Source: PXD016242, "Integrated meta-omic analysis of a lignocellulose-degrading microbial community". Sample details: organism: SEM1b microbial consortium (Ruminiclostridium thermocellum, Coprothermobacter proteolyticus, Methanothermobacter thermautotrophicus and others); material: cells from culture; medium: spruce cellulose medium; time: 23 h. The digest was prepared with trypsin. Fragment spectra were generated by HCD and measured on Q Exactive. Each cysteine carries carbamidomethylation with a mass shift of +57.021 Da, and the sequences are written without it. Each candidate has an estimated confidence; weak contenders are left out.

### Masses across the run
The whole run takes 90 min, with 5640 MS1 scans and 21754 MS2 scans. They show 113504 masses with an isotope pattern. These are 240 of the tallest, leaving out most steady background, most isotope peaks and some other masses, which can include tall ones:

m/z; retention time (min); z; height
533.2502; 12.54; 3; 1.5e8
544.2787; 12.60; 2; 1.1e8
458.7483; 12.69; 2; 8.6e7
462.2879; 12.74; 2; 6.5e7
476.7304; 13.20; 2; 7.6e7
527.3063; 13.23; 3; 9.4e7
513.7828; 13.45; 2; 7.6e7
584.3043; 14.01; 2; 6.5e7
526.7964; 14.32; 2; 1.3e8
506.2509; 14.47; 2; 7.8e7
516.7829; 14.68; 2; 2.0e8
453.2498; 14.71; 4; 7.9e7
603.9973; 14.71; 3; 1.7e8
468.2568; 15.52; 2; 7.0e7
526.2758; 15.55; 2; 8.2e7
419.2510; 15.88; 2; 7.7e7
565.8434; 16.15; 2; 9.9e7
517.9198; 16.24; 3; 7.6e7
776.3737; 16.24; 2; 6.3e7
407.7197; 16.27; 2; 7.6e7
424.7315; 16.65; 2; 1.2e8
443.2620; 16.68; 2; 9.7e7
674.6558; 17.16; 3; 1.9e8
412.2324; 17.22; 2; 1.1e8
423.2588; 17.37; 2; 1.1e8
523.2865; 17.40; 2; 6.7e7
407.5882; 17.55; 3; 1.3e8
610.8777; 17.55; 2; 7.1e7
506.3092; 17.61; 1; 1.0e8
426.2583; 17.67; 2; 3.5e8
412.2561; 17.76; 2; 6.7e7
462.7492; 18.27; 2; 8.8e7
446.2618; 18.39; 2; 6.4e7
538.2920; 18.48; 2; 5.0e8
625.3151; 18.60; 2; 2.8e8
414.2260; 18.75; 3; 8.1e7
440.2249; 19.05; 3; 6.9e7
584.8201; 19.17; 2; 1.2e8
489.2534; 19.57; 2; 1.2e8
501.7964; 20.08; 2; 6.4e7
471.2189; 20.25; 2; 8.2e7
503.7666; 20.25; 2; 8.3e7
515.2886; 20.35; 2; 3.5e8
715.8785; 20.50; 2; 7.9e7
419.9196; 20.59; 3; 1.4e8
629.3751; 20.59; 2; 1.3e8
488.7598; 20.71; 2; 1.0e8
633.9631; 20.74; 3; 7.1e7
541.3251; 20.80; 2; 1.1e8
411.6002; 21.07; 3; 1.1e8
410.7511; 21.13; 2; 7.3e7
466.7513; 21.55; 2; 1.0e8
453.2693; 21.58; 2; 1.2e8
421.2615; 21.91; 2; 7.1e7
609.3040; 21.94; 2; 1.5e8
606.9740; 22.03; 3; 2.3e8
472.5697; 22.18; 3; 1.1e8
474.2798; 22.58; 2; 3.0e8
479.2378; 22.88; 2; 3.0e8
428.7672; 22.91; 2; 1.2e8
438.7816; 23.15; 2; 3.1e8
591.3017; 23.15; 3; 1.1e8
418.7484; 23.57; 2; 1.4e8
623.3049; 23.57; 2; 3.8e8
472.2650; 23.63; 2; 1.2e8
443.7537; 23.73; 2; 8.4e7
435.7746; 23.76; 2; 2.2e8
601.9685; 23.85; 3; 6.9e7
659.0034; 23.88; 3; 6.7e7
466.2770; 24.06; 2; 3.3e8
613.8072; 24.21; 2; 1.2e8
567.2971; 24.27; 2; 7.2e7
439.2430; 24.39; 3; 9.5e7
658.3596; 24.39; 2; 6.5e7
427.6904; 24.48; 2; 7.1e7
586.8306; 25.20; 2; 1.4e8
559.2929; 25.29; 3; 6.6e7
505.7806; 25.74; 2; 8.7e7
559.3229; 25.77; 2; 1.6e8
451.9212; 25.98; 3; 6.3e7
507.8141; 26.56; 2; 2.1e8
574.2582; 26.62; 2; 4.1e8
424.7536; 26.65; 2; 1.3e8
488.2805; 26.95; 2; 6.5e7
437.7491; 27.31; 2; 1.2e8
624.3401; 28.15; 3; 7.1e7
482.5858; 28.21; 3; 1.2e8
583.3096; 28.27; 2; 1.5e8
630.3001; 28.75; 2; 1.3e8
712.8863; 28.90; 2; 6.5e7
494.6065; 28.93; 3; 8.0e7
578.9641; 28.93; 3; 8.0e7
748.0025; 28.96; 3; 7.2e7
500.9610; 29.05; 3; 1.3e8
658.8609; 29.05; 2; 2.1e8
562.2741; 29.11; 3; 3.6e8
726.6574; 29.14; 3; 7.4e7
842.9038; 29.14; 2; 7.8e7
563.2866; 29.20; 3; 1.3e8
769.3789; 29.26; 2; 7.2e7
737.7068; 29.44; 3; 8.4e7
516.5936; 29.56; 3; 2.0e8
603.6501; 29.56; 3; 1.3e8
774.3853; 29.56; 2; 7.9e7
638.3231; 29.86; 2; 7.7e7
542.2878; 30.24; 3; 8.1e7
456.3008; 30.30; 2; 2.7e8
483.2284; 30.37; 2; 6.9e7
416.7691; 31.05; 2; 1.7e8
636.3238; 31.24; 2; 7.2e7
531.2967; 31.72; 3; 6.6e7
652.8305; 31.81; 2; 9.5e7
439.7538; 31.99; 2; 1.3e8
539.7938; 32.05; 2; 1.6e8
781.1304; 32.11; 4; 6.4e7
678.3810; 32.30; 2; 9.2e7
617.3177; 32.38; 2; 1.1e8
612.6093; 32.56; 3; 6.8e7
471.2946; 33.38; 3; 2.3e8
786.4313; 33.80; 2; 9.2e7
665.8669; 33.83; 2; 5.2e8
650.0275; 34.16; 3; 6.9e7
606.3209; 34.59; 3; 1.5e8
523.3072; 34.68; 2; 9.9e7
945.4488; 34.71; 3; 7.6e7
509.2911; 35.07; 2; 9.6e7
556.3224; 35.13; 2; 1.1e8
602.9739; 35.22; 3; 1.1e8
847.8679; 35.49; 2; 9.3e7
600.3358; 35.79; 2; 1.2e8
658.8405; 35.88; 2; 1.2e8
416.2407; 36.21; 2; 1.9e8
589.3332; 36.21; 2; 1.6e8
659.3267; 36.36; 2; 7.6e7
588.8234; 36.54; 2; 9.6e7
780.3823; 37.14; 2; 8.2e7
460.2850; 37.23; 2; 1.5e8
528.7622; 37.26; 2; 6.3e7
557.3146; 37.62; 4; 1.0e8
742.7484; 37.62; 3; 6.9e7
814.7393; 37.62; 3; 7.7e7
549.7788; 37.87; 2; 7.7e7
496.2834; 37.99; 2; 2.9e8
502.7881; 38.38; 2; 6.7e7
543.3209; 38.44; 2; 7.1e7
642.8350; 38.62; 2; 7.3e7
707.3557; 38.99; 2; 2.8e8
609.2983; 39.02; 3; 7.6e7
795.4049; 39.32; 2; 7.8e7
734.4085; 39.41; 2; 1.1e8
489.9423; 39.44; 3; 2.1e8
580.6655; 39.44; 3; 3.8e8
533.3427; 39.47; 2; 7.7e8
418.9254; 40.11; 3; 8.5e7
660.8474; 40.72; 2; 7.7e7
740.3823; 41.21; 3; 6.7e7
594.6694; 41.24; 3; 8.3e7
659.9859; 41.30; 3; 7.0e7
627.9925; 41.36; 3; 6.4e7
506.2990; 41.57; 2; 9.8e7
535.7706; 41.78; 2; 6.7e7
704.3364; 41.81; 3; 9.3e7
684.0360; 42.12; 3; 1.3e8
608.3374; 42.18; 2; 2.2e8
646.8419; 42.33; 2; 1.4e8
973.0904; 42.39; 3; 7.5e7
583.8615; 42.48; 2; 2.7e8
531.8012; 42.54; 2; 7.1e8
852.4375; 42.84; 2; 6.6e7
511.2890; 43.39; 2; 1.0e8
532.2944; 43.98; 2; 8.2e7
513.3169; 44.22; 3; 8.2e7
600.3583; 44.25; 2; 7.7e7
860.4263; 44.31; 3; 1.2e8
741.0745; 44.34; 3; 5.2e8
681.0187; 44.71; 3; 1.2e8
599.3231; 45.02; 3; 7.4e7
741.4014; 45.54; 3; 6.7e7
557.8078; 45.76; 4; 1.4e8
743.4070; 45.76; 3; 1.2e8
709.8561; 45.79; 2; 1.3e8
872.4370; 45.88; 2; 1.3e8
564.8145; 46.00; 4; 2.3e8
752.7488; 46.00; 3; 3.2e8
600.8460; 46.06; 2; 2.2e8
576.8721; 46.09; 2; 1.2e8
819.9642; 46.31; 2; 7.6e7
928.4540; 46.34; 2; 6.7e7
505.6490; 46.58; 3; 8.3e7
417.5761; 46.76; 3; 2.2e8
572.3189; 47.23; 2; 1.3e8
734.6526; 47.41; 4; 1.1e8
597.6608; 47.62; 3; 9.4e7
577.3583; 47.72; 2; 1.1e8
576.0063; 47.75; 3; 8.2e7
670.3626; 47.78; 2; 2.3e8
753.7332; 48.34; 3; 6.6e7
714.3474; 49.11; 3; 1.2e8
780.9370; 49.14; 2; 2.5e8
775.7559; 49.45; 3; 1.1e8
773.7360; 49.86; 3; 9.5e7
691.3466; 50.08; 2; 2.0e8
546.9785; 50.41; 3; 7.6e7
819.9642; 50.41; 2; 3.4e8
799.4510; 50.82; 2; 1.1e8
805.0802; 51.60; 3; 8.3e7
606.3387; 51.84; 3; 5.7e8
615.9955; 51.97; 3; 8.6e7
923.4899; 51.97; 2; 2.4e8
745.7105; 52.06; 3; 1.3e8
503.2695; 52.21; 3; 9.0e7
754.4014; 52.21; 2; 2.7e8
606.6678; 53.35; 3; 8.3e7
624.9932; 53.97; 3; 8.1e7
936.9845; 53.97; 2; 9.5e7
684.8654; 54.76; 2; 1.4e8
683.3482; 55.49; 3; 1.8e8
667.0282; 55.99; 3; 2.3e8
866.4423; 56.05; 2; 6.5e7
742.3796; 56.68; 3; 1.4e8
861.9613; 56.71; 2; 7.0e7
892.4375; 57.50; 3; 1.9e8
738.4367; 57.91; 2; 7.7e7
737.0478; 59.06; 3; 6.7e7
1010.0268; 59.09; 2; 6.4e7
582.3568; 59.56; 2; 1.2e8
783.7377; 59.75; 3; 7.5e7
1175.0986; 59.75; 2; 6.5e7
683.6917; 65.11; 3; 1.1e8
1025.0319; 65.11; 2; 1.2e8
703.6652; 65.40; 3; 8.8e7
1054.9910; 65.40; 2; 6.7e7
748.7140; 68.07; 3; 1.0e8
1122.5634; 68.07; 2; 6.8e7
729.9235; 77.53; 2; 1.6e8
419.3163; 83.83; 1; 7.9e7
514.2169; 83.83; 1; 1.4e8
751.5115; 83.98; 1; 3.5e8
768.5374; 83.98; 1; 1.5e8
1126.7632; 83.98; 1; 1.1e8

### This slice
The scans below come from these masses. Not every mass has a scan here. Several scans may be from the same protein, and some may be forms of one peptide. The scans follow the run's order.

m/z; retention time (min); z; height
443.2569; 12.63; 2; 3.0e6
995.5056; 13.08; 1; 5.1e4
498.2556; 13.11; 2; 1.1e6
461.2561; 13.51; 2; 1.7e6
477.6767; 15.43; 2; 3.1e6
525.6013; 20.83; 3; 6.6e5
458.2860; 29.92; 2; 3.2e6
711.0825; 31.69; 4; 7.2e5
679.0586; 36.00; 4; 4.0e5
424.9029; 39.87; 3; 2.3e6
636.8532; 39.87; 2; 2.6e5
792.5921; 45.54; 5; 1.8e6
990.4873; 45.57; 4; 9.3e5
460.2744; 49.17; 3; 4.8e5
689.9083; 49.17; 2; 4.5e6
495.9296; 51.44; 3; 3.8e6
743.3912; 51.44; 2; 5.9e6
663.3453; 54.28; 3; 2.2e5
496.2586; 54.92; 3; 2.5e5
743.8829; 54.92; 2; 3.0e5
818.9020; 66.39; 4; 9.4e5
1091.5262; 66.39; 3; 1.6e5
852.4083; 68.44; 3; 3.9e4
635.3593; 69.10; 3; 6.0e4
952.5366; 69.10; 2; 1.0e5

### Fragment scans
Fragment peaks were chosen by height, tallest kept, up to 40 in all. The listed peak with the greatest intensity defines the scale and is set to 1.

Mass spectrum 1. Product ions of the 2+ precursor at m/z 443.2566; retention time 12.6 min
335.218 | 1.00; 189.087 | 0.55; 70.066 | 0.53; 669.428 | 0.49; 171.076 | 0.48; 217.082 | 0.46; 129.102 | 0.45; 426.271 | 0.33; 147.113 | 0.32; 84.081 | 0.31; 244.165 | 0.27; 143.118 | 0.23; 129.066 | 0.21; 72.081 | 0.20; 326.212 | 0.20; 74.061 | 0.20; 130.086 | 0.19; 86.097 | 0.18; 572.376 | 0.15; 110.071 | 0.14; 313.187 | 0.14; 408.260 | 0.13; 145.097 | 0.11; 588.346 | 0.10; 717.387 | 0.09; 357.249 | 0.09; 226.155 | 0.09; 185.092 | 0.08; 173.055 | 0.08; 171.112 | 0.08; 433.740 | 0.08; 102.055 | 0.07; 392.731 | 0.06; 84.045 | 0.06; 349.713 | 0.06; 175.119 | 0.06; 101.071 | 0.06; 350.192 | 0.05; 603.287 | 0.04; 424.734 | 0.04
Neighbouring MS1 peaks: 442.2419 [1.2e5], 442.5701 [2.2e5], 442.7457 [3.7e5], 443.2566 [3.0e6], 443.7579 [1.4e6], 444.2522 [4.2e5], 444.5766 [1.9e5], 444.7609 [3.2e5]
Fragment ions: 147.113 = y1 +K | 244.165 = y2 +P | 357.249 = y3 +L | 572.376 = y5 +SK | 669.428 = y6 +P | 335.218 = y6 2+ | 392.731 = y7 2+ +D | 217.082 = b2 +TD | 129.102 = y1-H2O | 130.086 = y1-NH3 | 226.155 = y2-H2O | 326.212 = y6-H2O 2+ | 74.061 = a1 | 189.087 = a2 | 185.092 = internal PS | 313.187 = internal PSK | 426.271 = internal PSKL | 70.066 = imm(P) | 84.081 = imm(K-NH3) | 86.097 = imm(L/I)
Candidate sequences:
1. TDPSKLPK [secure, 99%]

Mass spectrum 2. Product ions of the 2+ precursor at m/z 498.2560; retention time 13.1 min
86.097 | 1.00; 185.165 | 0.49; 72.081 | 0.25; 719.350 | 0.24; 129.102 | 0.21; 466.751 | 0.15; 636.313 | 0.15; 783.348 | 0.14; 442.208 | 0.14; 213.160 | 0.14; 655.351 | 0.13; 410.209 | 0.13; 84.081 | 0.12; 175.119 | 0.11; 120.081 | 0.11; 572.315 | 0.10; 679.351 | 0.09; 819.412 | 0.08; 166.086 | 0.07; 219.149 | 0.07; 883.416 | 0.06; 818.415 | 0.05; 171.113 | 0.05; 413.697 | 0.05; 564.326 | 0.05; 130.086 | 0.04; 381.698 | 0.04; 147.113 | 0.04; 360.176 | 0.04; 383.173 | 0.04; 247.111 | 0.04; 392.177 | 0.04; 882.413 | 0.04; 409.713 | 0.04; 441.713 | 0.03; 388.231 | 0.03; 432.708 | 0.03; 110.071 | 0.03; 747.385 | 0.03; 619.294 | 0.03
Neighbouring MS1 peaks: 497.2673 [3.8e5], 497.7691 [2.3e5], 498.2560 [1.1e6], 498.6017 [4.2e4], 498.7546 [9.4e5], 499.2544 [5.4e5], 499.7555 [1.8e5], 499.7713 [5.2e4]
Fragment ions: 175.119 = y1 +R | 388.231 = y3 +NV | 636.313 = y5 +TM[+15.9949] | 783.348 = y6 +M[+15.9949] | 392.177 = y6 2+ | 882.413 = y7 +V | 441.713 = y7 2+ | 213.160 = b2 +LV | 572.315 = y5-CH4SO | 719.350 = y6-CH4SO | 360.176 = y6-CH4SO 2+ | 383.173 = y6-H2O 2+ | 818.415 = y7-CH4SO | 409.713 = y7-CH4SO 2+ | 432.708 = y7-H2O 2+ | 185.165 = a2 | 247.111 = internal VM[+15.9949] | 72.081 = imm(V) | 86.097 = imm(L/I)
Candidate sequences:
1. LVM[+15.9949]TM[+15.9949]NVR [secure, 99%]

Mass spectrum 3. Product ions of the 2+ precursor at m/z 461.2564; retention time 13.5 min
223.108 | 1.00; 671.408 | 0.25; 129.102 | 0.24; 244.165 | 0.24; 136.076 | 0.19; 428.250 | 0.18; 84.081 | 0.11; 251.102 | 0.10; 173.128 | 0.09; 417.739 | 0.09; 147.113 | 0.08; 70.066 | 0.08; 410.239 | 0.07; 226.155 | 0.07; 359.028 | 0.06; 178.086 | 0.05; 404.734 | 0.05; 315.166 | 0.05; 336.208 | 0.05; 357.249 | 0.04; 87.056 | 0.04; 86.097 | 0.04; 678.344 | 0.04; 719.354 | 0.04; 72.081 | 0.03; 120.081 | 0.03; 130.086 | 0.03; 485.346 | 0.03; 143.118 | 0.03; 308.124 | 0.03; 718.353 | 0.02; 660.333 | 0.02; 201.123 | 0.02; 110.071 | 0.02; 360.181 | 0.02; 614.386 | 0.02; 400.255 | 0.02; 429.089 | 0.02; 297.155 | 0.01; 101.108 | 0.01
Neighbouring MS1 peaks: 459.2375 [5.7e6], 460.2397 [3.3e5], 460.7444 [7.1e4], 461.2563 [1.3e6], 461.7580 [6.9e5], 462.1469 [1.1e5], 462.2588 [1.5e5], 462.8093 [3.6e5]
Fragment ions: 147.113 = y1 +K | 244.165 = y2 +P | 357.249 = y3 +L | 485.346 = y4 +K | 614.386 = y5 +E | 671.408 = y6 +G | 336.208 = y6 2+ | 417.739 = y7 2+ +Y | 251.102 = b2 +SY | 308.124 = b3 +G | 678.344 = b6 +EKL | 129.102 = y1-H2O | 130.086 = y1-NH3 | 226.155 = y2-H2O | 660.333 = b6-H2O | 223.108 = a2 | 297.155 = internal GEK-H2O | 315.166 = internal GEK | 428.250 = internal GEKL | 70.066 = imm(P) | 84.081 = imm(K-NH3) | 86.097 = imm(L/I) | 101.108 = imm(K) | 136.076 = imm(Y)
Candidate sequences:
1. SYGEKLPK [secure, 99%]

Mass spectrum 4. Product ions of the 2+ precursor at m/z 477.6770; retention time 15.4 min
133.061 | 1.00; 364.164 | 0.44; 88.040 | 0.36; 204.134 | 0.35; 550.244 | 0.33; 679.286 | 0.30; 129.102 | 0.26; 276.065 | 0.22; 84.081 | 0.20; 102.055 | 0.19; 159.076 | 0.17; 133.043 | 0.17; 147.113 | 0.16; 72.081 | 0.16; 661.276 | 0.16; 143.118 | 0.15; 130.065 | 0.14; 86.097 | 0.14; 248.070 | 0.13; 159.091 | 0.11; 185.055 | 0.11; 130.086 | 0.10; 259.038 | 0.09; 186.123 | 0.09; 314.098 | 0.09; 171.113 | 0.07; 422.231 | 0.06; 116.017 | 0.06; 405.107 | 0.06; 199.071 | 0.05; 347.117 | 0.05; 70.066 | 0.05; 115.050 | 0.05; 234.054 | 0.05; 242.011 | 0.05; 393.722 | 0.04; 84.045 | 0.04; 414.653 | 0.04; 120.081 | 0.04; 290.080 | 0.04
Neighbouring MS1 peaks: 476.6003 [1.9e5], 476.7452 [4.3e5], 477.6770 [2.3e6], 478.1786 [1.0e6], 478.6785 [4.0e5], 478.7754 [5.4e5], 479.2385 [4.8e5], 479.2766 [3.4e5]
Fragment ions: no ion series assigned
Candidate sequences: none found

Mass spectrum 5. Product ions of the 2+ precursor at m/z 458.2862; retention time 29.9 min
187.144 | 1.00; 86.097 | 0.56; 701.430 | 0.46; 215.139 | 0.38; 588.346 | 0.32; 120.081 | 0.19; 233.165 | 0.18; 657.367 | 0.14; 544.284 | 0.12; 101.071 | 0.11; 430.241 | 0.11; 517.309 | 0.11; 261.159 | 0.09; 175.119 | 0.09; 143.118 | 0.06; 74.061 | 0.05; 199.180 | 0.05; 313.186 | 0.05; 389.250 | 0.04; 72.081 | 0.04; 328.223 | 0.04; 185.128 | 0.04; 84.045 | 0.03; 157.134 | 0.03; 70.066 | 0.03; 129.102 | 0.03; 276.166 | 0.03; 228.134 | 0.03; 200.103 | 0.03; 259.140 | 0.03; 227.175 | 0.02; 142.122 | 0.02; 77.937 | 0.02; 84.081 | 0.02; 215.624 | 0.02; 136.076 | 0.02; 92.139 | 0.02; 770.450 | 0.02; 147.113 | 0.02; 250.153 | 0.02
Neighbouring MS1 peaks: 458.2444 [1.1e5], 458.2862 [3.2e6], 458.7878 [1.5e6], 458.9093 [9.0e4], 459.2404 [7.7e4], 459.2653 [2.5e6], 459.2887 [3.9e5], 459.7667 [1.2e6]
Fragment ions: 175.119 = y1 +R | 276.166 = y2 +T | 389.250 = y3 +I | 517.309 = y4 +Q | 588.346 = y5 +A | 701.430 = y6 +L | 215.139 = b2 +TL | 328.223 = b3 +L | 259.140 = y2-NH3 | 250.153 = y4-H2O 2+ | 74.061 = a1 | 187.144 = a2 | 157.134 = internal LA-CO | 185.128 = internal LA | 199.180 = internal LL-CO | 200.103 = internal AQ | 227.175 = internal LL | 313.186 = internal LAQ | 84.045 = imm(Q-NH3) | 86.097 = imm(L/I) | 101.071 = imm(Q)
Candidate sequences:
1. TLLAQITR [secure, 99%]

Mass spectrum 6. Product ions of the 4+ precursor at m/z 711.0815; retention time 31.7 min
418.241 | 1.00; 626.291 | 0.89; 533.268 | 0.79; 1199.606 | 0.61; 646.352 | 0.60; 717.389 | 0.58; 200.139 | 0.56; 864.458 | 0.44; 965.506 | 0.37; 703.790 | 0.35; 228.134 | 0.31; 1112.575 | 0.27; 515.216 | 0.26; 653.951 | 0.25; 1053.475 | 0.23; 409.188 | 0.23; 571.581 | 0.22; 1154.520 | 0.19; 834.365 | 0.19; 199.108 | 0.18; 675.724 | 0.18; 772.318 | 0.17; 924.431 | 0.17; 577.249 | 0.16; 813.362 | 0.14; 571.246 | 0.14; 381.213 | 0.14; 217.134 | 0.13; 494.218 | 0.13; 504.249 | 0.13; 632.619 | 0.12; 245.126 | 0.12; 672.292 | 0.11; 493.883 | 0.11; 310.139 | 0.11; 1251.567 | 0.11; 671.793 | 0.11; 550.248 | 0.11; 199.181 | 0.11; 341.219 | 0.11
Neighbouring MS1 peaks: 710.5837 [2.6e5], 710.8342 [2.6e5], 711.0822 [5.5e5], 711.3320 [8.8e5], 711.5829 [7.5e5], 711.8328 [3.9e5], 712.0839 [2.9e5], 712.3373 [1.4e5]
Fragment ions: 418.241 = y4 | 533.268 = y5 +D | 646.352 = y6 +I | 717.389 = y7 +A | 864.458 = y8 +F | 965.506 = y9 +T | 1112.575 = y10 +F | 1199.606 = y11 +S | 504.249 = b4 | 245.126 = y2-NH3 | 515.216 = b9-H2O 2+
Candidate sequences:
1. KLM[+15.9949]DMGHMSPMEHVSFTFAIDGVSR as its M+2 isotope [uncertain, 50%]
2. KLMDMGHM[+15.9949]SPMEHVSFTFAIDGVSR as its M+2 isotope [outside chance, 15%]
3. KLMDMGHMSPM[+15.9949]EHVSFTFAIDGVSR as its M+2 isotope [outside chance, 15%]

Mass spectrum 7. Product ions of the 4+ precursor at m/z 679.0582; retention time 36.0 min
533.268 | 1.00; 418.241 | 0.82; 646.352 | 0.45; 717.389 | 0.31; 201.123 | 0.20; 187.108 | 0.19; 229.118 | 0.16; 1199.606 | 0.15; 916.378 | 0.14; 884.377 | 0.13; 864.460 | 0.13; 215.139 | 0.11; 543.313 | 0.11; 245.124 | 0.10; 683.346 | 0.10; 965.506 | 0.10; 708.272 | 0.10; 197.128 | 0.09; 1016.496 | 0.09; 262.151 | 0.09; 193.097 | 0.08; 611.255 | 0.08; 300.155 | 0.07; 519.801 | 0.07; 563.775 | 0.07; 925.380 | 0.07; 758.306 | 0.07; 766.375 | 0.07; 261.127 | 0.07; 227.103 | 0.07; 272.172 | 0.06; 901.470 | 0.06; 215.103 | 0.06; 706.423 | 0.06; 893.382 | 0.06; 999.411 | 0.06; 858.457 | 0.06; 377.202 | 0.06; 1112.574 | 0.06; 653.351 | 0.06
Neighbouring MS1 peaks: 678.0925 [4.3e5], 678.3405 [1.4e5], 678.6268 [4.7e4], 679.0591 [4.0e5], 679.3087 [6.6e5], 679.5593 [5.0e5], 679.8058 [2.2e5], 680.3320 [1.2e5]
Fragment ions: 262.151 = y2 +SR | 418.241 = y4 +GV | 533.268 = y5 +D | 646.352 = y6 +I | 717.389 = y7 +A | 864.460 = y8 +F | 965.506 = y9 +T | 1112.574 = y10 +F | 1199.606 = y11 +S | 261.127 = b2 +LM[+15.9949] | 245.124 = y2-NH3 | 197.128 = b2-CH4SO | 187.108 = internal VS | 201.123 = internal ID-CO | 229.118 = internal ID | 300.155 = internal AID
Candidate sequences:
1. LM[+15.9949]DMGHMSPMEHVSFTFAIDGVSR as its M+2 isotope [uncertain, 60%]
2. LMDMGHMSPM[+15.9949]EHVSFTFAIDGVSR as its M+2 isotope [outside chance, 10%]
3. LMDMGHM[+15.9949]SPMEHVSFTFAIDGVSR as its M+2 isotope [outside chance, 10%]
4. LMDM[+15.9949]GHMSPMEHVSFTFAIDGVSR as its M+2 isotope [outside chance, 10%]

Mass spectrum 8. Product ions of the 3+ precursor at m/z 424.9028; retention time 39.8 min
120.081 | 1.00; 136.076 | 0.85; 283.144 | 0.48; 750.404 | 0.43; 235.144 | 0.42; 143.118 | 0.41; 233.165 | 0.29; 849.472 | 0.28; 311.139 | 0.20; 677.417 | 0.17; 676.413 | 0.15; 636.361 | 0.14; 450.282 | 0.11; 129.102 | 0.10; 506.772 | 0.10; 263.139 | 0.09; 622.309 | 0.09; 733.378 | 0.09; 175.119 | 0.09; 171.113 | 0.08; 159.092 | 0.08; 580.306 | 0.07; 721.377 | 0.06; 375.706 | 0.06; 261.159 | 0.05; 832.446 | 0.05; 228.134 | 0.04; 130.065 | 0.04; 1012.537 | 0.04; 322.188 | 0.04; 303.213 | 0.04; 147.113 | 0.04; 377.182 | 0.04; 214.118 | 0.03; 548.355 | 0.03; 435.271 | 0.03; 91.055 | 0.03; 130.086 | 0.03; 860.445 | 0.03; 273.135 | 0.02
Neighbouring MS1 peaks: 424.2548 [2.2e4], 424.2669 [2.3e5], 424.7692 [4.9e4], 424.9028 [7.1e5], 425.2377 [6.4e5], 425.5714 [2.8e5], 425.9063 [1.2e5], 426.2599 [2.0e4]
Fragment ions: 147.113 = y1 +K | 303.213 = y2 +R | 450.282 = y3 +F | 636.361 = y4 +W | 750.404 = y5 +N | 375.706 = y5 2+ | 849.472 = y6 +V | 1012.537 = y7 +Y | 506.772 = y7 2+ | 580.306 = y8 2+ +F | 261.159 = b2 +IF | 129.102 = y1-H2O | 130.086 = y1-NH3 | 733.378 = y5-NH3 | 832.446 = y6-NH3 | 233.165 = a2 | 214.118 = internal VN | 235.144 = internal YV-CO | 263.139 = internal YV | 283.144 = internal FY-CO | 311.139 = internal FY | 377.182 = internal YVN | 120.081 = imm(F) | 136.076 = imm(Y) | 159.092 = imm(W)
Candidate sequences:
1. IFYVNWFRK [secure, 99%]

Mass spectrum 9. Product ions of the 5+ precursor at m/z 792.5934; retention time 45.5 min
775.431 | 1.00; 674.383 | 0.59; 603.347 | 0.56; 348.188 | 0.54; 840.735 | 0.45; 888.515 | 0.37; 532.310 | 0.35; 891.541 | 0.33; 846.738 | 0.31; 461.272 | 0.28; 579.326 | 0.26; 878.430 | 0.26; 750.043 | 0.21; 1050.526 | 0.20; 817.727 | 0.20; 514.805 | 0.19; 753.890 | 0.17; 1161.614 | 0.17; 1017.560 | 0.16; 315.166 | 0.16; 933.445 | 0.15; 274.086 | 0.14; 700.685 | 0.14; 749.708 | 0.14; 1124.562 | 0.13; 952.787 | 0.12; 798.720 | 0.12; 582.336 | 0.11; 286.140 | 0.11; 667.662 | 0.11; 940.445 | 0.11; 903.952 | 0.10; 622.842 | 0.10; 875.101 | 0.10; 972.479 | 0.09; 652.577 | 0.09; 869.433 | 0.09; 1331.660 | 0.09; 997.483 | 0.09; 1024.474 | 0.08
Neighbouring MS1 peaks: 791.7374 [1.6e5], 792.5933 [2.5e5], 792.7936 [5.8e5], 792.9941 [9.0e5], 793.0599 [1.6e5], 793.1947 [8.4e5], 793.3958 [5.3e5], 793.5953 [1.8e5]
Fragment ions: 348.188 = y3 +SNK | 461.272 = y4 +I | 532.310 = y5 +A | 603.347 = y6 +A | 674.383 = y7 +A | 775.431 = y8 +T | 888.515 = y9 +I | 1017.560 = y10 +E | 1161.614 = y12 +GS | 582.336 = b5 | 891.541 = b8 +PLV | 514.805 = b9 2+ +H | 579.326 = b10 2+ +E | 622.842 = b11 2+ +S | 753.890 = b13 2+ +FD | 903.952 = b15 2+ +WN | 972.479 = b16 2+ +H | 667.662 = b17 3+ +G | 1050.526 = b18 2+ +V | 700.685 = b18 3+ | 749.708 = b19 3+ +F | 798.720 = b20 3+ +M[+15.9949] | 817.727 = b21 3+ +G | 846.738 = b22 3+ +S | 933.445 = b24 3+ +IM[+15.9949] | 1024.474 = b27 3+ +GSE | 315.166 = internal ISN | 750.043 = b19 3+ isotope
Candidate sequences:
1. RPNTIPLVHESFDWNHGVFM[+15.9949]GSIM[+15.9949]GSEITAAAISNK [secure, 99%]

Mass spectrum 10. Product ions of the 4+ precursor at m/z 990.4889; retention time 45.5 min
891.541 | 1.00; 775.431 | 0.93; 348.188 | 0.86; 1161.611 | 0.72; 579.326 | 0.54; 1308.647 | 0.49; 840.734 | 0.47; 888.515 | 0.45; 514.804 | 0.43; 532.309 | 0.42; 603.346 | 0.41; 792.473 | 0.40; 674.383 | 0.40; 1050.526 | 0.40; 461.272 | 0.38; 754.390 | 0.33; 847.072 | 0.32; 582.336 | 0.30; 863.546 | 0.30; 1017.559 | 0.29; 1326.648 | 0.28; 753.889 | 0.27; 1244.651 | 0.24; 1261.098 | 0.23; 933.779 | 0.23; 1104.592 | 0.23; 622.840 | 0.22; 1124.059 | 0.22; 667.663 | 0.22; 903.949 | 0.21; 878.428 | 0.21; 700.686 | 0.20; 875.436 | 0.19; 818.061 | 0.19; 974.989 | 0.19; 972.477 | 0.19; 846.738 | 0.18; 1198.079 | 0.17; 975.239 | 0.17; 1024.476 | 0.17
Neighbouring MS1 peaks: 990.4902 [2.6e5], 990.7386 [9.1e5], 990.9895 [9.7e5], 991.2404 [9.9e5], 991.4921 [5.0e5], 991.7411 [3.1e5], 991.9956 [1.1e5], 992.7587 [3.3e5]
Same neutral mass as scan 9, in a different charge state and at about the same time. Recurring here: that scan's y4, y5, y6, y7, y8, y9, y10 and y12.
Fragment ions: 348.188 = y3 +SNK | 461.272 = y4 +I | 532.309 = y5 +A | 603.346 = y6 +A | 674.383 = y7 +A | 775.431 = y8 +T | 888.515 = y9 +I | 1017.559 = y10 +E | 1104.592 = y11 +S | 1161.611 = y12 +G | 1308.647 = y13 +M[+15.9949] | 582.336 = b5 | 792.473 = b7 +PL | 891.541 = b8 +V | 514.804 = b9 2+ +H | 579.326 = b10 2+ +E | 622.840 = b11 2+ +S | 753.889 = b13 2+ +FD | 903.949 = b15 2+ +WN | 972.477 = b16 2+ +H | 667.663 = b17 3+ +G | 1050.526 = b18 2+ +V | 700.686 = b18 3+ | 1124.059 = b19 2+ +F | 846.738 = b22 3+ +M[+15.9949]GS | 1024.476 = b27 3+ | 1244.651 = y13-CH4SO | 1261.098 = b22-NH3 2+ | 863.546 = a8 | 754.390 = b13 2+ isotope | 847.072 = b22 3+ isotope
Candidate sequences:
1. RPNTIPLVHESFDWNHGVFM[+15.9949]GSIM[+15.9949]GSEITAAAISNK [secure, 99%]

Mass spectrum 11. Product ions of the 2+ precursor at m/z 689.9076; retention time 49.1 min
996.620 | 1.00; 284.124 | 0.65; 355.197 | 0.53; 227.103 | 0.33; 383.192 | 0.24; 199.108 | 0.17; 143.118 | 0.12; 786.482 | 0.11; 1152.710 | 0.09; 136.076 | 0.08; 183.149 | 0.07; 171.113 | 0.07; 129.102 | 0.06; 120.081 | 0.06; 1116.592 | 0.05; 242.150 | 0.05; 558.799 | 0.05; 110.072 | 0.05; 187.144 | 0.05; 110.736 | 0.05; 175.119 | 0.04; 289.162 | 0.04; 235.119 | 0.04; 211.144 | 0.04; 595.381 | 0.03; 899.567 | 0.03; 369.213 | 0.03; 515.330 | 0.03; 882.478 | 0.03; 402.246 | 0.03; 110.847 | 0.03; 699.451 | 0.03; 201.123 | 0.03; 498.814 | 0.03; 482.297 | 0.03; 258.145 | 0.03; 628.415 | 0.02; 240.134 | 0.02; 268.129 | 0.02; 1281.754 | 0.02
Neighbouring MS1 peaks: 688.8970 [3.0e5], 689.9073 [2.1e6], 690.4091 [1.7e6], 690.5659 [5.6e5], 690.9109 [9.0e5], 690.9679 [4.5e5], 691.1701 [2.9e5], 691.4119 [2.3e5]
Fragment ions: 175.119 = y1 +R | 289.162 = y3 +GG | 402.246 = y4 +I | 515.330 = y5 +L | 628.415 = y6 +I | 699.451 = y7 +A | 786.482 = y8 +S | 899.567 = y9 +I | 996.620 = y10 +P | 498.814 = y10 2+ | 1152.710 = y12 +GV | 1281.754 = y13 +E | 227.103 = b2 +PE | 284.124 = b3 +G | 383.192 = b4 +V | 199.108 = a2 | 355.197 = a4 | 143.118 = internal IG-CO | 171.113 = internal IG | 183.149 = internal PI-CO | 201.123 = internal IS | 211.144 = internal PI | 369.213 = internal PISA | 482.297 = internal PISAI | 595.381 = internal PISAIL
Candidate sequences:
1. PEGVPISAILIGGR [secure, 99%]

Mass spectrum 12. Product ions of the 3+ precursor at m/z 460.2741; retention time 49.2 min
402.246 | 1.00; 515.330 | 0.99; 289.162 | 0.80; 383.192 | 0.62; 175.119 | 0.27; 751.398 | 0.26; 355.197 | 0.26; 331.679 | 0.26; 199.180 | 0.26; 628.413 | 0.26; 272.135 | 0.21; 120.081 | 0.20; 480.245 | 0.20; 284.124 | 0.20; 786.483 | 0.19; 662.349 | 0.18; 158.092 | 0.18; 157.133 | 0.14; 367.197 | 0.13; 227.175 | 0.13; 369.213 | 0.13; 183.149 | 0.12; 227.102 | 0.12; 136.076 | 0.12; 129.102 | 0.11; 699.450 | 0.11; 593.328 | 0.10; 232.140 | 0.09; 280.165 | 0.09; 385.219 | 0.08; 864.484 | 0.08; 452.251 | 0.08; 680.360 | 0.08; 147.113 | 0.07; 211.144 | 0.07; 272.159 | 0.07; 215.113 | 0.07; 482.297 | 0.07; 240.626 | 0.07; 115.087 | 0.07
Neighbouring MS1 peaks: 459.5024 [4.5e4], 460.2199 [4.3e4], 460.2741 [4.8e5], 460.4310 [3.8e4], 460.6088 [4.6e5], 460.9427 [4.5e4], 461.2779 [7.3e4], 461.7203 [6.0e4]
Same neutral mass as scan 11, in a different charge state and at about the same time. Shared peaks include that scan's b4, y1, y3, y4, y5, y6, y7 and y8.
Fragment ions: 175.119 = y1 +R | 232.140 = y2 +G | 289.162 = y3 +G | 402.246 = y4 +I | 515.330 = y5 +L | 628.413 = y6 +I | 699.450 = y7 +A | 786.483 = y8 +S | 227.102 = b2 +PE | 284.124 = b3 +G | 383.192 = b4 +V | 480.245 = b5 +P | 593.328 = b6 +I | 680.360 = b7 +S | 751.398 = b8 +A | 864.484 = b9 +I | 158.092 = y1-NH3 | 215.113 = y2-NH3 | 272.135 = y3-NH3 | 385.219 = y4-NH3 | 662.349 = b7-H2O | 355.197 = a4 | 452.251 = a5 | 183.149 = internal PI-CO | 199.180 = internal IL-CO | 211.144 = internal PI | 227.175 = internal IL | 272.159 = internal ISA | 369.213 = internal PISA | 482.297 = internal PISAI
Candidate sequences:
1. PEGVPISAILIGGR [secure, 99%]

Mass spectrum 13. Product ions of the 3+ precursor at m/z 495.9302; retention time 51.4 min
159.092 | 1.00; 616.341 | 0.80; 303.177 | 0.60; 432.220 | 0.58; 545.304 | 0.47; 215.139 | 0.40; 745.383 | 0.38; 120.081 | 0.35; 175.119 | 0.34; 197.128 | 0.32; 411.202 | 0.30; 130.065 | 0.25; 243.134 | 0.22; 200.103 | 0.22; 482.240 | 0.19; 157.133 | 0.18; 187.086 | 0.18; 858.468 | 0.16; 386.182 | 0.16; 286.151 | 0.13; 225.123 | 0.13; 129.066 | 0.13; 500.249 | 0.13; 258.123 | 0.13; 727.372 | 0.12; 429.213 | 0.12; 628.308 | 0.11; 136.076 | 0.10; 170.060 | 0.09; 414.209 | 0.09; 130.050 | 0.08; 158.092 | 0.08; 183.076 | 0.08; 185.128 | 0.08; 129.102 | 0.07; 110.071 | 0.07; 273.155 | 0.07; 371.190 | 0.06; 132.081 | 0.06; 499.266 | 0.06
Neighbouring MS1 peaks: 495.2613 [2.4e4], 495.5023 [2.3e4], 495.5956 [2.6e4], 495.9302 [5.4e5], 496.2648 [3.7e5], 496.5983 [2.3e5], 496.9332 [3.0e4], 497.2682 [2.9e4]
Fragment ions: 175.119 = y1 +R | 303.177 = y2 +Q | 432.220 = y3 +E | 545.304 = y4 +L | 273.155 = y4 2+ | 616.341 = y5 +A | 745.383 = y6 +E | 858.468 = y7 +L | 243.134 = b2 +EL | 429.213 = b3 +W | 500.249 = b4 +A | 628.308 = b5 +Q | 158.092 = y1-NH3 | 286.151 = y2-NH3 | 414.209 = y3-H2O | 727.372 = y6-H2O | 225.123 = b2-H2O | 411.202 = b3-H2O | 482.240 = b4-H2O | 215.139 = a2 | 157.133 = internal AL-CO | 185.128 = internal AL | 200.103 = internal AQ | 258.123 = internal WA | 371.190 = internal QLE | 386.182 = internal WAQ | 499.266 = internal LWAQ | 159.092 = imm(W)
Candidate sequences:
1. ELWAQLEALEQR [secure, 99%]

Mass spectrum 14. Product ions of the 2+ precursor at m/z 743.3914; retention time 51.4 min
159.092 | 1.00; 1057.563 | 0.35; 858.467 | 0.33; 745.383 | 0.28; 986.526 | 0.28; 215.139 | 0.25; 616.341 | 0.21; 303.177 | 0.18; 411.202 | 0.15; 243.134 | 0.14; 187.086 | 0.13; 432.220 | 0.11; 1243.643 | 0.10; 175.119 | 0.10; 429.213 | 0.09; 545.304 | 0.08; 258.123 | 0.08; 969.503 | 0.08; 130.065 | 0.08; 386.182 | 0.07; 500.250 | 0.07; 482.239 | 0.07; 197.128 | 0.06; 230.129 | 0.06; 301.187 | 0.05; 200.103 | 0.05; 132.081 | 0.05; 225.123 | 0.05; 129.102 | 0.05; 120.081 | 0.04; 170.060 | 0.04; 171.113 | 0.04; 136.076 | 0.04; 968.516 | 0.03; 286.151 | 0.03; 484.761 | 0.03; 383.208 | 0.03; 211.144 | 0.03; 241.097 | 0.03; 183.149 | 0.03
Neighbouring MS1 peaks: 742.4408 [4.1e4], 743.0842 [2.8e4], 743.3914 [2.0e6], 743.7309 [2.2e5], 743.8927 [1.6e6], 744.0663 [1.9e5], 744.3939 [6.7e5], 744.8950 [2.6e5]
Same neutral mass as scan 13, in a different charge state and at about the same time. Recurring here: that scan's b4, y1, y2, y3, y4, y5, y6 and y7.
Fragment ions: 175.119 = y1 +R | 303.177 = y2 +Q | 432.220 = y3 +E | 545.304 = y4 +L | 616.341 = y5 +A | 745.383 = y6 +E | 858.467 = y7 +L | 986.526 = y8 +Q | 1057.563 = y9 +A | 1243.643 = y10 +W | 243.134 = b2 +EL | 429.213 = b3 +W | 500.250 = b4 +A | 286.151 = y2-NH3 | 968.516 = y8-H2O | 969.503 = y8-NH3 | 484.761 = y8-H2O 2+ | 225.123 = b2-H2O | 411.202 = b3-H2O | 482.239 = b4-H2O | 215.139 = a2 | 200.103 = internal AQ | 230.129 = internal WA-CO | 258.123 = internal WA | 386.182 = internal WAQ | 159.092 = imm(W)
Candidate sequences:
1. ELWAQLEALEQR [secure, 99%]

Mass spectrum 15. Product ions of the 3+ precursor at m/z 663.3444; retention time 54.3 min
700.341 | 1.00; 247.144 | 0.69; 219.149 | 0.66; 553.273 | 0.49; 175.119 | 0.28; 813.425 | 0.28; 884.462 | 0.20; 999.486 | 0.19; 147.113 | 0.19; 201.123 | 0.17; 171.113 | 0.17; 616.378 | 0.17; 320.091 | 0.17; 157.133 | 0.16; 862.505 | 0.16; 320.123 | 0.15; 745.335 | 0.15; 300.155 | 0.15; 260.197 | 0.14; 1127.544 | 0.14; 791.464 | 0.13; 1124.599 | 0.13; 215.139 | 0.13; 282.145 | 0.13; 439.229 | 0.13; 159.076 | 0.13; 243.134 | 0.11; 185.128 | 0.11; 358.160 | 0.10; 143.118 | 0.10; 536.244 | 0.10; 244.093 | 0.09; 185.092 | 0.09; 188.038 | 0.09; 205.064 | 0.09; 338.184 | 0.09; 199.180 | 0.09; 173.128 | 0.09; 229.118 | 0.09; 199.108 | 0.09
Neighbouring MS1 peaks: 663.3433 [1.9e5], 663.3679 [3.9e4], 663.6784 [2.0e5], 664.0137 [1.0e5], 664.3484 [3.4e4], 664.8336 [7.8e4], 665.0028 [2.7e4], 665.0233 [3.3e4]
Fragment ions: 175.119 = y1 +R | 338.184 = y2 +Y | 439.229 = y3 +T | 553.273 = y4 +N | 700.341 = y5 +F | 813.425 = y6 +L | 884.462 = y7 +A | 999.486 = y8 +D | 1127.544 = y10 +GA | 247.144 = b2 +FV | 536.244 = y4-NH3 | 219.149 = a2 | 157.133 = internal AL-CO | 159.076 = internal TG | 171.113 = internal PT-CO | 185.128 = internal AL | 199.108 = internal PT | 244.093 = internal GAD | 282.145 = internal PTT-H2O | 300.155 = internal PTT
Candidate sequences:
1. FVLPTTTTGADALFNTYR [secure, 99%]

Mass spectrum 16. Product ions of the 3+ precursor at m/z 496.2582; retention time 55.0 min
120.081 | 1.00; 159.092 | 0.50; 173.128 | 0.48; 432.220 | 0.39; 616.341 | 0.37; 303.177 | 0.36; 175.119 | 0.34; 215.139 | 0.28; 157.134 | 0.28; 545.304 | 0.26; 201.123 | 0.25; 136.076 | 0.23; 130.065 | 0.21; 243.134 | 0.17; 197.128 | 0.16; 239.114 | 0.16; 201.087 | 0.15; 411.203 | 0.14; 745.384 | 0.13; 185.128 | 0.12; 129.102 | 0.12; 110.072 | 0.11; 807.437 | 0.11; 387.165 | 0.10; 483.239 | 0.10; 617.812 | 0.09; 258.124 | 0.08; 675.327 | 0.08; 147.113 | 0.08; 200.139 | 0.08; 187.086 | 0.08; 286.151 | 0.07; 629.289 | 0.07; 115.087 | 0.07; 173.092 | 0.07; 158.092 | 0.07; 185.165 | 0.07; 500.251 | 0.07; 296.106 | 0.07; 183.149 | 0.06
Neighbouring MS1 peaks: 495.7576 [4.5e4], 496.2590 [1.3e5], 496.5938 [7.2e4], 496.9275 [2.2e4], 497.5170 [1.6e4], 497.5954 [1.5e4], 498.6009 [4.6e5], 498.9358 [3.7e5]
Against scan 13, the neutral mass is about 0.98 Da heavier. The peaks in common include scan 13's b2, b4, y1, y2, y3, y4, y5 and y6. Moved by the same mass: scan 13's b5 to 629.289.
Fragment ions: 175.119 = y1 +R | 303.177 = y2 +Q | 432.220 = y3 +E | 545.304 = y4 +L | 616.341 = y5 +A | 745.384 = y6 +E | 243.134 = b2 +EL | 500.251 = b4 +WA | 629.289 = b5 +Q[+0.9840] | 158.092 = y1-NH3 | 286.151 = y2-NH3 | 411.203 = b3-H2O | 215.139 = a2 | 157.134 = internal AL-CO | 173.092 = internal AQ[+0.9840]-CO | 185.128 = internal AL | 201.087 = internal AQ[+0.9840] | 258.124 = internal WA | 387.165 = internal WAQ[+0.9840] | 159.092 = imm(W)
Candidate sequences:
1. ELWAQ[+0.9840]LEALEQR [secure, 98%]

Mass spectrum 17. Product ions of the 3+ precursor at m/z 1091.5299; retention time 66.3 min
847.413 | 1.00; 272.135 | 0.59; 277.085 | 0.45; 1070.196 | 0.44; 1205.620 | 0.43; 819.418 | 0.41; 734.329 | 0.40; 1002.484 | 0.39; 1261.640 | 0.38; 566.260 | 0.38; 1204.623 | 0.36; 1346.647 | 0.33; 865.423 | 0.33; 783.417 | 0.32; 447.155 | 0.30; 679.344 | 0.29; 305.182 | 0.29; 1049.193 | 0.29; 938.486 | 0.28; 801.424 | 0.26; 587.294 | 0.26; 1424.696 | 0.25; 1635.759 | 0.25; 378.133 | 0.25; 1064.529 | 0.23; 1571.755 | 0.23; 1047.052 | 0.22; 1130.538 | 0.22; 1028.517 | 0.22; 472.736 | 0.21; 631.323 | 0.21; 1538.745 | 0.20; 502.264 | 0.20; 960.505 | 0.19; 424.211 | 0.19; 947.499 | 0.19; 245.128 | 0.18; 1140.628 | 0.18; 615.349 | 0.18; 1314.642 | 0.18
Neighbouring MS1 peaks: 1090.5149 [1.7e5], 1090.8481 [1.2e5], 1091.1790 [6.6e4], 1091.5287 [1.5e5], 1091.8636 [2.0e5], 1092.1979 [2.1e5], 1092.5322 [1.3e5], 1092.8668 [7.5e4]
Fragment ions: 305.182 = y3 +GTK | 566.260 = y5 +NM[+15.9949] | 679.344 = y6 +L | 865.423 = y7 +W | 1002.484 = y8 +H | 1130.538 = y9 +Q | 1635.759 = y13 | 272.135 = b2 +RD | 587.294 = b5 +PFA | 734.329 = b6 +M[+15.9949] | 847.413 = b7 +L | 424.211 = b7 2+ | 472.736 = b8 2+ +P | 1204.623 = b10 +FI | 1261.640 = b11 +G | 631.323 = b11 2+ | 1424.696 = b12 +Y | 1538.745 = b13 +N | 819.418 = b14 2+ +V | 502.264 = y5-CH4SO | 615.349 = y6-CH4SO | 801.424 = y7-CH4SO | 938.486 = y8-CH4SO | 1571.755 = y13-CH4SO | 783.417 = b7-CH4SO | 1140.628 = b10-CH4SO | 1070.196 = prec-CH4SO 3+ | 245.128 = internal PF | 1205.620 = b10 isotope
Candidate sequences:
1. RDPFAM[+15.9949]LPFIGYNVNDYLQHWLNM[+15.9949]GTK [secure, 99%]

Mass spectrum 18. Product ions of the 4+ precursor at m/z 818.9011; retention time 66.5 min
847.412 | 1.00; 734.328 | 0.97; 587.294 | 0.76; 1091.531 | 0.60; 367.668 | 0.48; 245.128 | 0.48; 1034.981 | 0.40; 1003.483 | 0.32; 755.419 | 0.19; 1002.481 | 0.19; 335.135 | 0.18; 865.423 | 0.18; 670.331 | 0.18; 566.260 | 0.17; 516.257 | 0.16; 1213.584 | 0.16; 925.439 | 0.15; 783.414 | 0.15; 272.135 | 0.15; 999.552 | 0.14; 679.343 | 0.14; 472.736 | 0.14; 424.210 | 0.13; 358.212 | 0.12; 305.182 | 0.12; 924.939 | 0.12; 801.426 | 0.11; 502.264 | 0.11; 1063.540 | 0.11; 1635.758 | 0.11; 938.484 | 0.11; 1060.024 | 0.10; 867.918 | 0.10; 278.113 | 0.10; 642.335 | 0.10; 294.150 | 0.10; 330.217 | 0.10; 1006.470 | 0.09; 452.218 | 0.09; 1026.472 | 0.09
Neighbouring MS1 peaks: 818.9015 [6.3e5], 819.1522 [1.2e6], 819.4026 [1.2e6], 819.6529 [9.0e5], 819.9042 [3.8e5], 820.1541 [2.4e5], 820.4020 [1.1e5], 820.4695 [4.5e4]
Same neutral mass as scan 17, in a different charge state and at about the same time. The peaks in common include scan 17's b7 2+, b8 2+, y3, y5, y6, y7, y8 and y13.
Fragment ions: 305.182 = y3 +GTK | 452.218 = y4 +M[+15.9949] | 566.260 = y5 +N | 679.343 = y6 +L | 865.423 = y7 +W | 1002.481 = y8 +H | 1635.758 = y13 | 867.918 = y14 2+ +V | 924.939 = y15 2+ +N | 1006.470 = y16 2+ +Y | 1034.981 = y17 2+ +G | 1213.584 = y20 2+ +PFI | 272.135 = b2 +RD | 516.257 = b4 +PF | 587.294 = b5 +A | 294.150 = b5 2+ | 734.328 = b6 +M[+15.9949] | 367.668 = b6 2+ | 847.412 = b7 +L | 424.210 = b7 2+ | 472.736 = b8 2+ +P | 1091.531 = b9 +F | 502.264 = y5-CH4SO | 801.426 = y7-CH4SO | 938.484 = y8-CH4SO | 1026.472 = y17-NH3 2+ | 670.331 = b6-CH4SO | 783.414 = b7-CH4SO | 925.439 = b16-NH3 2+ | 1063.540 = a9 | 245.128 = internal PF | 278.113 = internal YN | 335.135 = internal GYN | 358.212 = internal LPF
Candidate sequences:
1. RDPFAM[+15.9949]LPFIGYNVNDYLQHWLNM[+15.9949]GTK [secure, 99%]

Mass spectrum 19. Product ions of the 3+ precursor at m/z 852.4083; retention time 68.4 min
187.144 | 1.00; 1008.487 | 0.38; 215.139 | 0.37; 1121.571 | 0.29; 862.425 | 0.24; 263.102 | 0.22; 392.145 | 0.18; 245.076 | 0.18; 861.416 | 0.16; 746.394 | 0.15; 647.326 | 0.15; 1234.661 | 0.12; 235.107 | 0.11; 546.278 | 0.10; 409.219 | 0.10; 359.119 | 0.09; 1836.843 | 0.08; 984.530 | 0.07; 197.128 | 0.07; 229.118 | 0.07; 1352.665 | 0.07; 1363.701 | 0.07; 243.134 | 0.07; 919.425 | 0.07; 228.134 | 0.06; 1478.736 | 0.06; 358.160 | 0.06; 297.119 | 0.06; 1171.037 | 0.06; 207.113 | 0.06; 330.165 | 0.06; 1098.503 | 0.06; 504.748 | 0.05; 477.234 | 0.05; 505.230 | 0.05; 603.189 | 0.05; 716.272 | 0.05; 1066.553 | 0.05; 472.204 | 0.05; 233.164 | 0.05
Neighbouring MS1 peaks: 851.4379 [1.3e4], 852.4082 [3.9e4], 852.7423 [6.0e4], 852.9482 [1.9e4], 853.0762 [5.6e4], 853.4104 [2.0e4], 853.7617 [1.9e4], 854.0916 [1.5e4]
Fragment ions: 409.219 = y3 +SFR | 546.278 = y4 +H | 647.326 = y5 +T | 746.394 = y6 +V | 861.416 = y7 +D | 1008.487 = y8 +F | 504.748 = y8 2+ | 1121.571 = y9 +I | 1234.661 = y10 +I | 1363.701 = y11 +E | 1478.736 = y12 +D | 1836.843 = y15 +DEN | 1171.037 = y19 2+ | 215.139 = b2 +TI | 477.234 = b4 +FD | 197.128 = b2-H2O | 187.144 = a2 | 207.113 = internal SF-CO | 229.118 = internal ID | 235.107 = internal SF | 243.134 = internal EI | 245.076 = internal DE | 263.102 = internal FD | 358.160 = internal DEI | 359.119 = internal DEN | 392.145 = internal FDE | 472.204 = internal IDEN | 505.230 = internal IFDE
Candidate sequences:
1. TIFDEIDENDEIIFDVTHSFR [secure, 99%]

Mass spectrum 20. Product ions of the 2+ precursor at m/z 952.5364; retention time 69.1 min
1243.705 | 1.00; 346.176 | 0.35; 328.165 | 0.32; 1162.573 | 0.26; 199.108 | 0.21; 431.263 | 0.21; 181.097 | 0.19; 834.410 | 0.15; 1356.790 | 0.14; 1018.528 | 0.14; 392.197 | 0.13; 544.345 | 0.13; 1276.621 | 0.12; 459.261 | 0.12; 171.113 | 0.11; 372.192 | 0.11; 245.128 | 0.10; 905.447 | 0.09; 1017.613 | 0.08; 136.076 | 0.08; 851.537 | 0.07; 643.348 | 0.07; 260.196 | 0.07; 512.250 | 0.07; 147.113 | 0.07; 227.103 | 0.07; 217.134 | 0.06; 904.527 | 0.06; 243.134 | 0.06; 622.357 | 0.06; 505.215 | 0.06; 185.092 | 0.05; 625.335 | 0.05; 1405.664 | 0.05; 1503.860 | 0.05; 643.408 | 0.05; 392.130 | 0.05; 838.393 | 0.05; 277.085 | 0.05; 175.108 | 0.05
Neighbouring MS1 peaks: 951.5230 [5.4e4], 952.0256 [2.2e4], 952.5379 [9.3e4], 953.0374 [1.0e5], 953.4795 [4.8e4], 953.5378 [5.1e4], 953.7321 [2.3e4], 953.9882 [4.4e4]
Fragment ions: 147.113 = y1 +K | 260.196 = y2 +L | 431.263 = y5 +GGG | 544.345 = y6 +L | 643.408 = y7 +V | 904.527 = y9 +NF | 1017.613 = y10 +L | 1243.705 = y12 +PE | 622.357 = y12 2+ | 1356.790 = y13 +L | 1503.860 = y14 +F | 185.092 = b2-H2O | 643.348 = b6-H2O | 175.108 = a2 | 171.113 = internal LG | 181.097 = internal TP-H2O | 199.108 = internal TP | 227.103 = internal PE | 243.134 = internal EL | 328.165 = internal PTF-H2O | 346.176 = internal PTF | 459.261 = internal PTFL
Candidate sequences:
1. TTPTFLPELNFVLGGGLK [secure, 99%]

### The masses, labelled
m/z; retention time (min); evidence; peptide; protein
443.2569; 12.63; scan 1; TDPSKLPK; pckG
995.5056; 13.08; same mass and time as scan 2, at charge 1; LVM[+15.9949]TM[+15.9949]NVR; thyX
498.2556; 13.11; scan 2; LVM[+15.9949]TM[+15.9949]NVR; thyX
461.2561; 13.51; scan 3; SYGEKLPK; pckG
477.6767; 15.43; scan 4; not assigned; -
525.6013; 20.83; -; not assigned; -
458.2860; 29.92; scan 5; TLLAQITR; thyX
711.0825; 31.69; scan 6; KLM[+15.9949]DMGHMSPMEHVSFTFAIDGVSR as its M+2 isotope (site uncertain); thyX
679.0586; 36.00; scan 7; LM[+15.9949]DMGHMSPMEHVSFTFAIDGVSR as its M+2 isotope (site uncertain); thyX
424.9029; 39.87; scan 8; IFYVNWFRK; pckG
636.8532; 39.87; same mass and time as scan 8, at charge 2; IFYVNWFRK; pckG
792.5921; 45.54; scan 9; RPNTIPLVHESFDWNHGVFM[+15.9949]GSIM[+15.9949]GSEITAAAISNK; pckG
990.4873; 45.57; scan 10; RPNTIPLVHESFDWNHGVFM[+15.9949]GSIM[+15.9949]GSEITAAAISNK; pckG
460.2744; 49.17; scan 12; PEGVPISAILIGGR; pckG
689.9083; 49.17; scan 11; PEGVPISAILIGGR; pckG
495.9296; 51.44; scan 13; ELWAQLEALEQR; pckG
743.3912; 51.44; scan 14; ELWAQLEALEQR; pckG
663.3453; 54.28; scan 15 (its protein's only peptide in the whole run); FVLPTTTTGADALFNTYR; UDP-N-acetylmuramoylalanyl-D-glutamate-2, 6-diaminopimelate ligase, putative (B5Y9J9) (rests on one peptide)
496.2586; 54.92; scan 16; ELWAQ[+0.9840]LEALEQR; pckG
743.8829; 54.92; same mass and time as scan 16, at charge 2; ELWAQ[+0.9840]LEALEQR; pckG
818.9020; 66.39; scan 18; RDPFAM[+15.9949]LPFIGYNVNDYLQHWLNM[+15.9949]GTK; pckG
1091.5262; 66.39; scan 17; RDPFAM[+15.9949]LPFIGYNVNDYLQHWLNM[+15.9949]GTK; pckG
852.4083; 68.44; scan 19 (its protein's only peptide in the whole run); TIFDEIDENDEIIFDVTHSFR; CRISPR-associated protein, TM1812 family (A3DH35) (rests on one peptide)
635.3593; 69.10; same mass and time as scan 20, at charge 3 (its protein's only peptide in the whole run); TTPTFLPELNFVLGGGLK; radA (rests on one peptide)
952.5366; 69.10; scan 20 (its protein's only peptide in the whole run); TTPTFLPELNFVLGGGLK; radA (rests on one peptide)

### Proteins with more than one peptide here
- Scans 1, 3, 8, 9, 10, 11, 12, 13, 14, 16, 17 and 18: 7 peptides of Phosphoenolpyruvate carboxykinase [GTP] (pckG, A3DJE3, Acetivibrio thermocellus). These scans cover residues 401-450, 456-499 and 580-599 of its 605 residues.
- Scans 2, 5, 6 and 7: 4 peptides of Flavin-dependent thymidylate synthase (thyX, F4LRF6, Tepidanaerobacter acetatoxydans). These scans cover residues 47-79 and 315-322 of its 386 residues.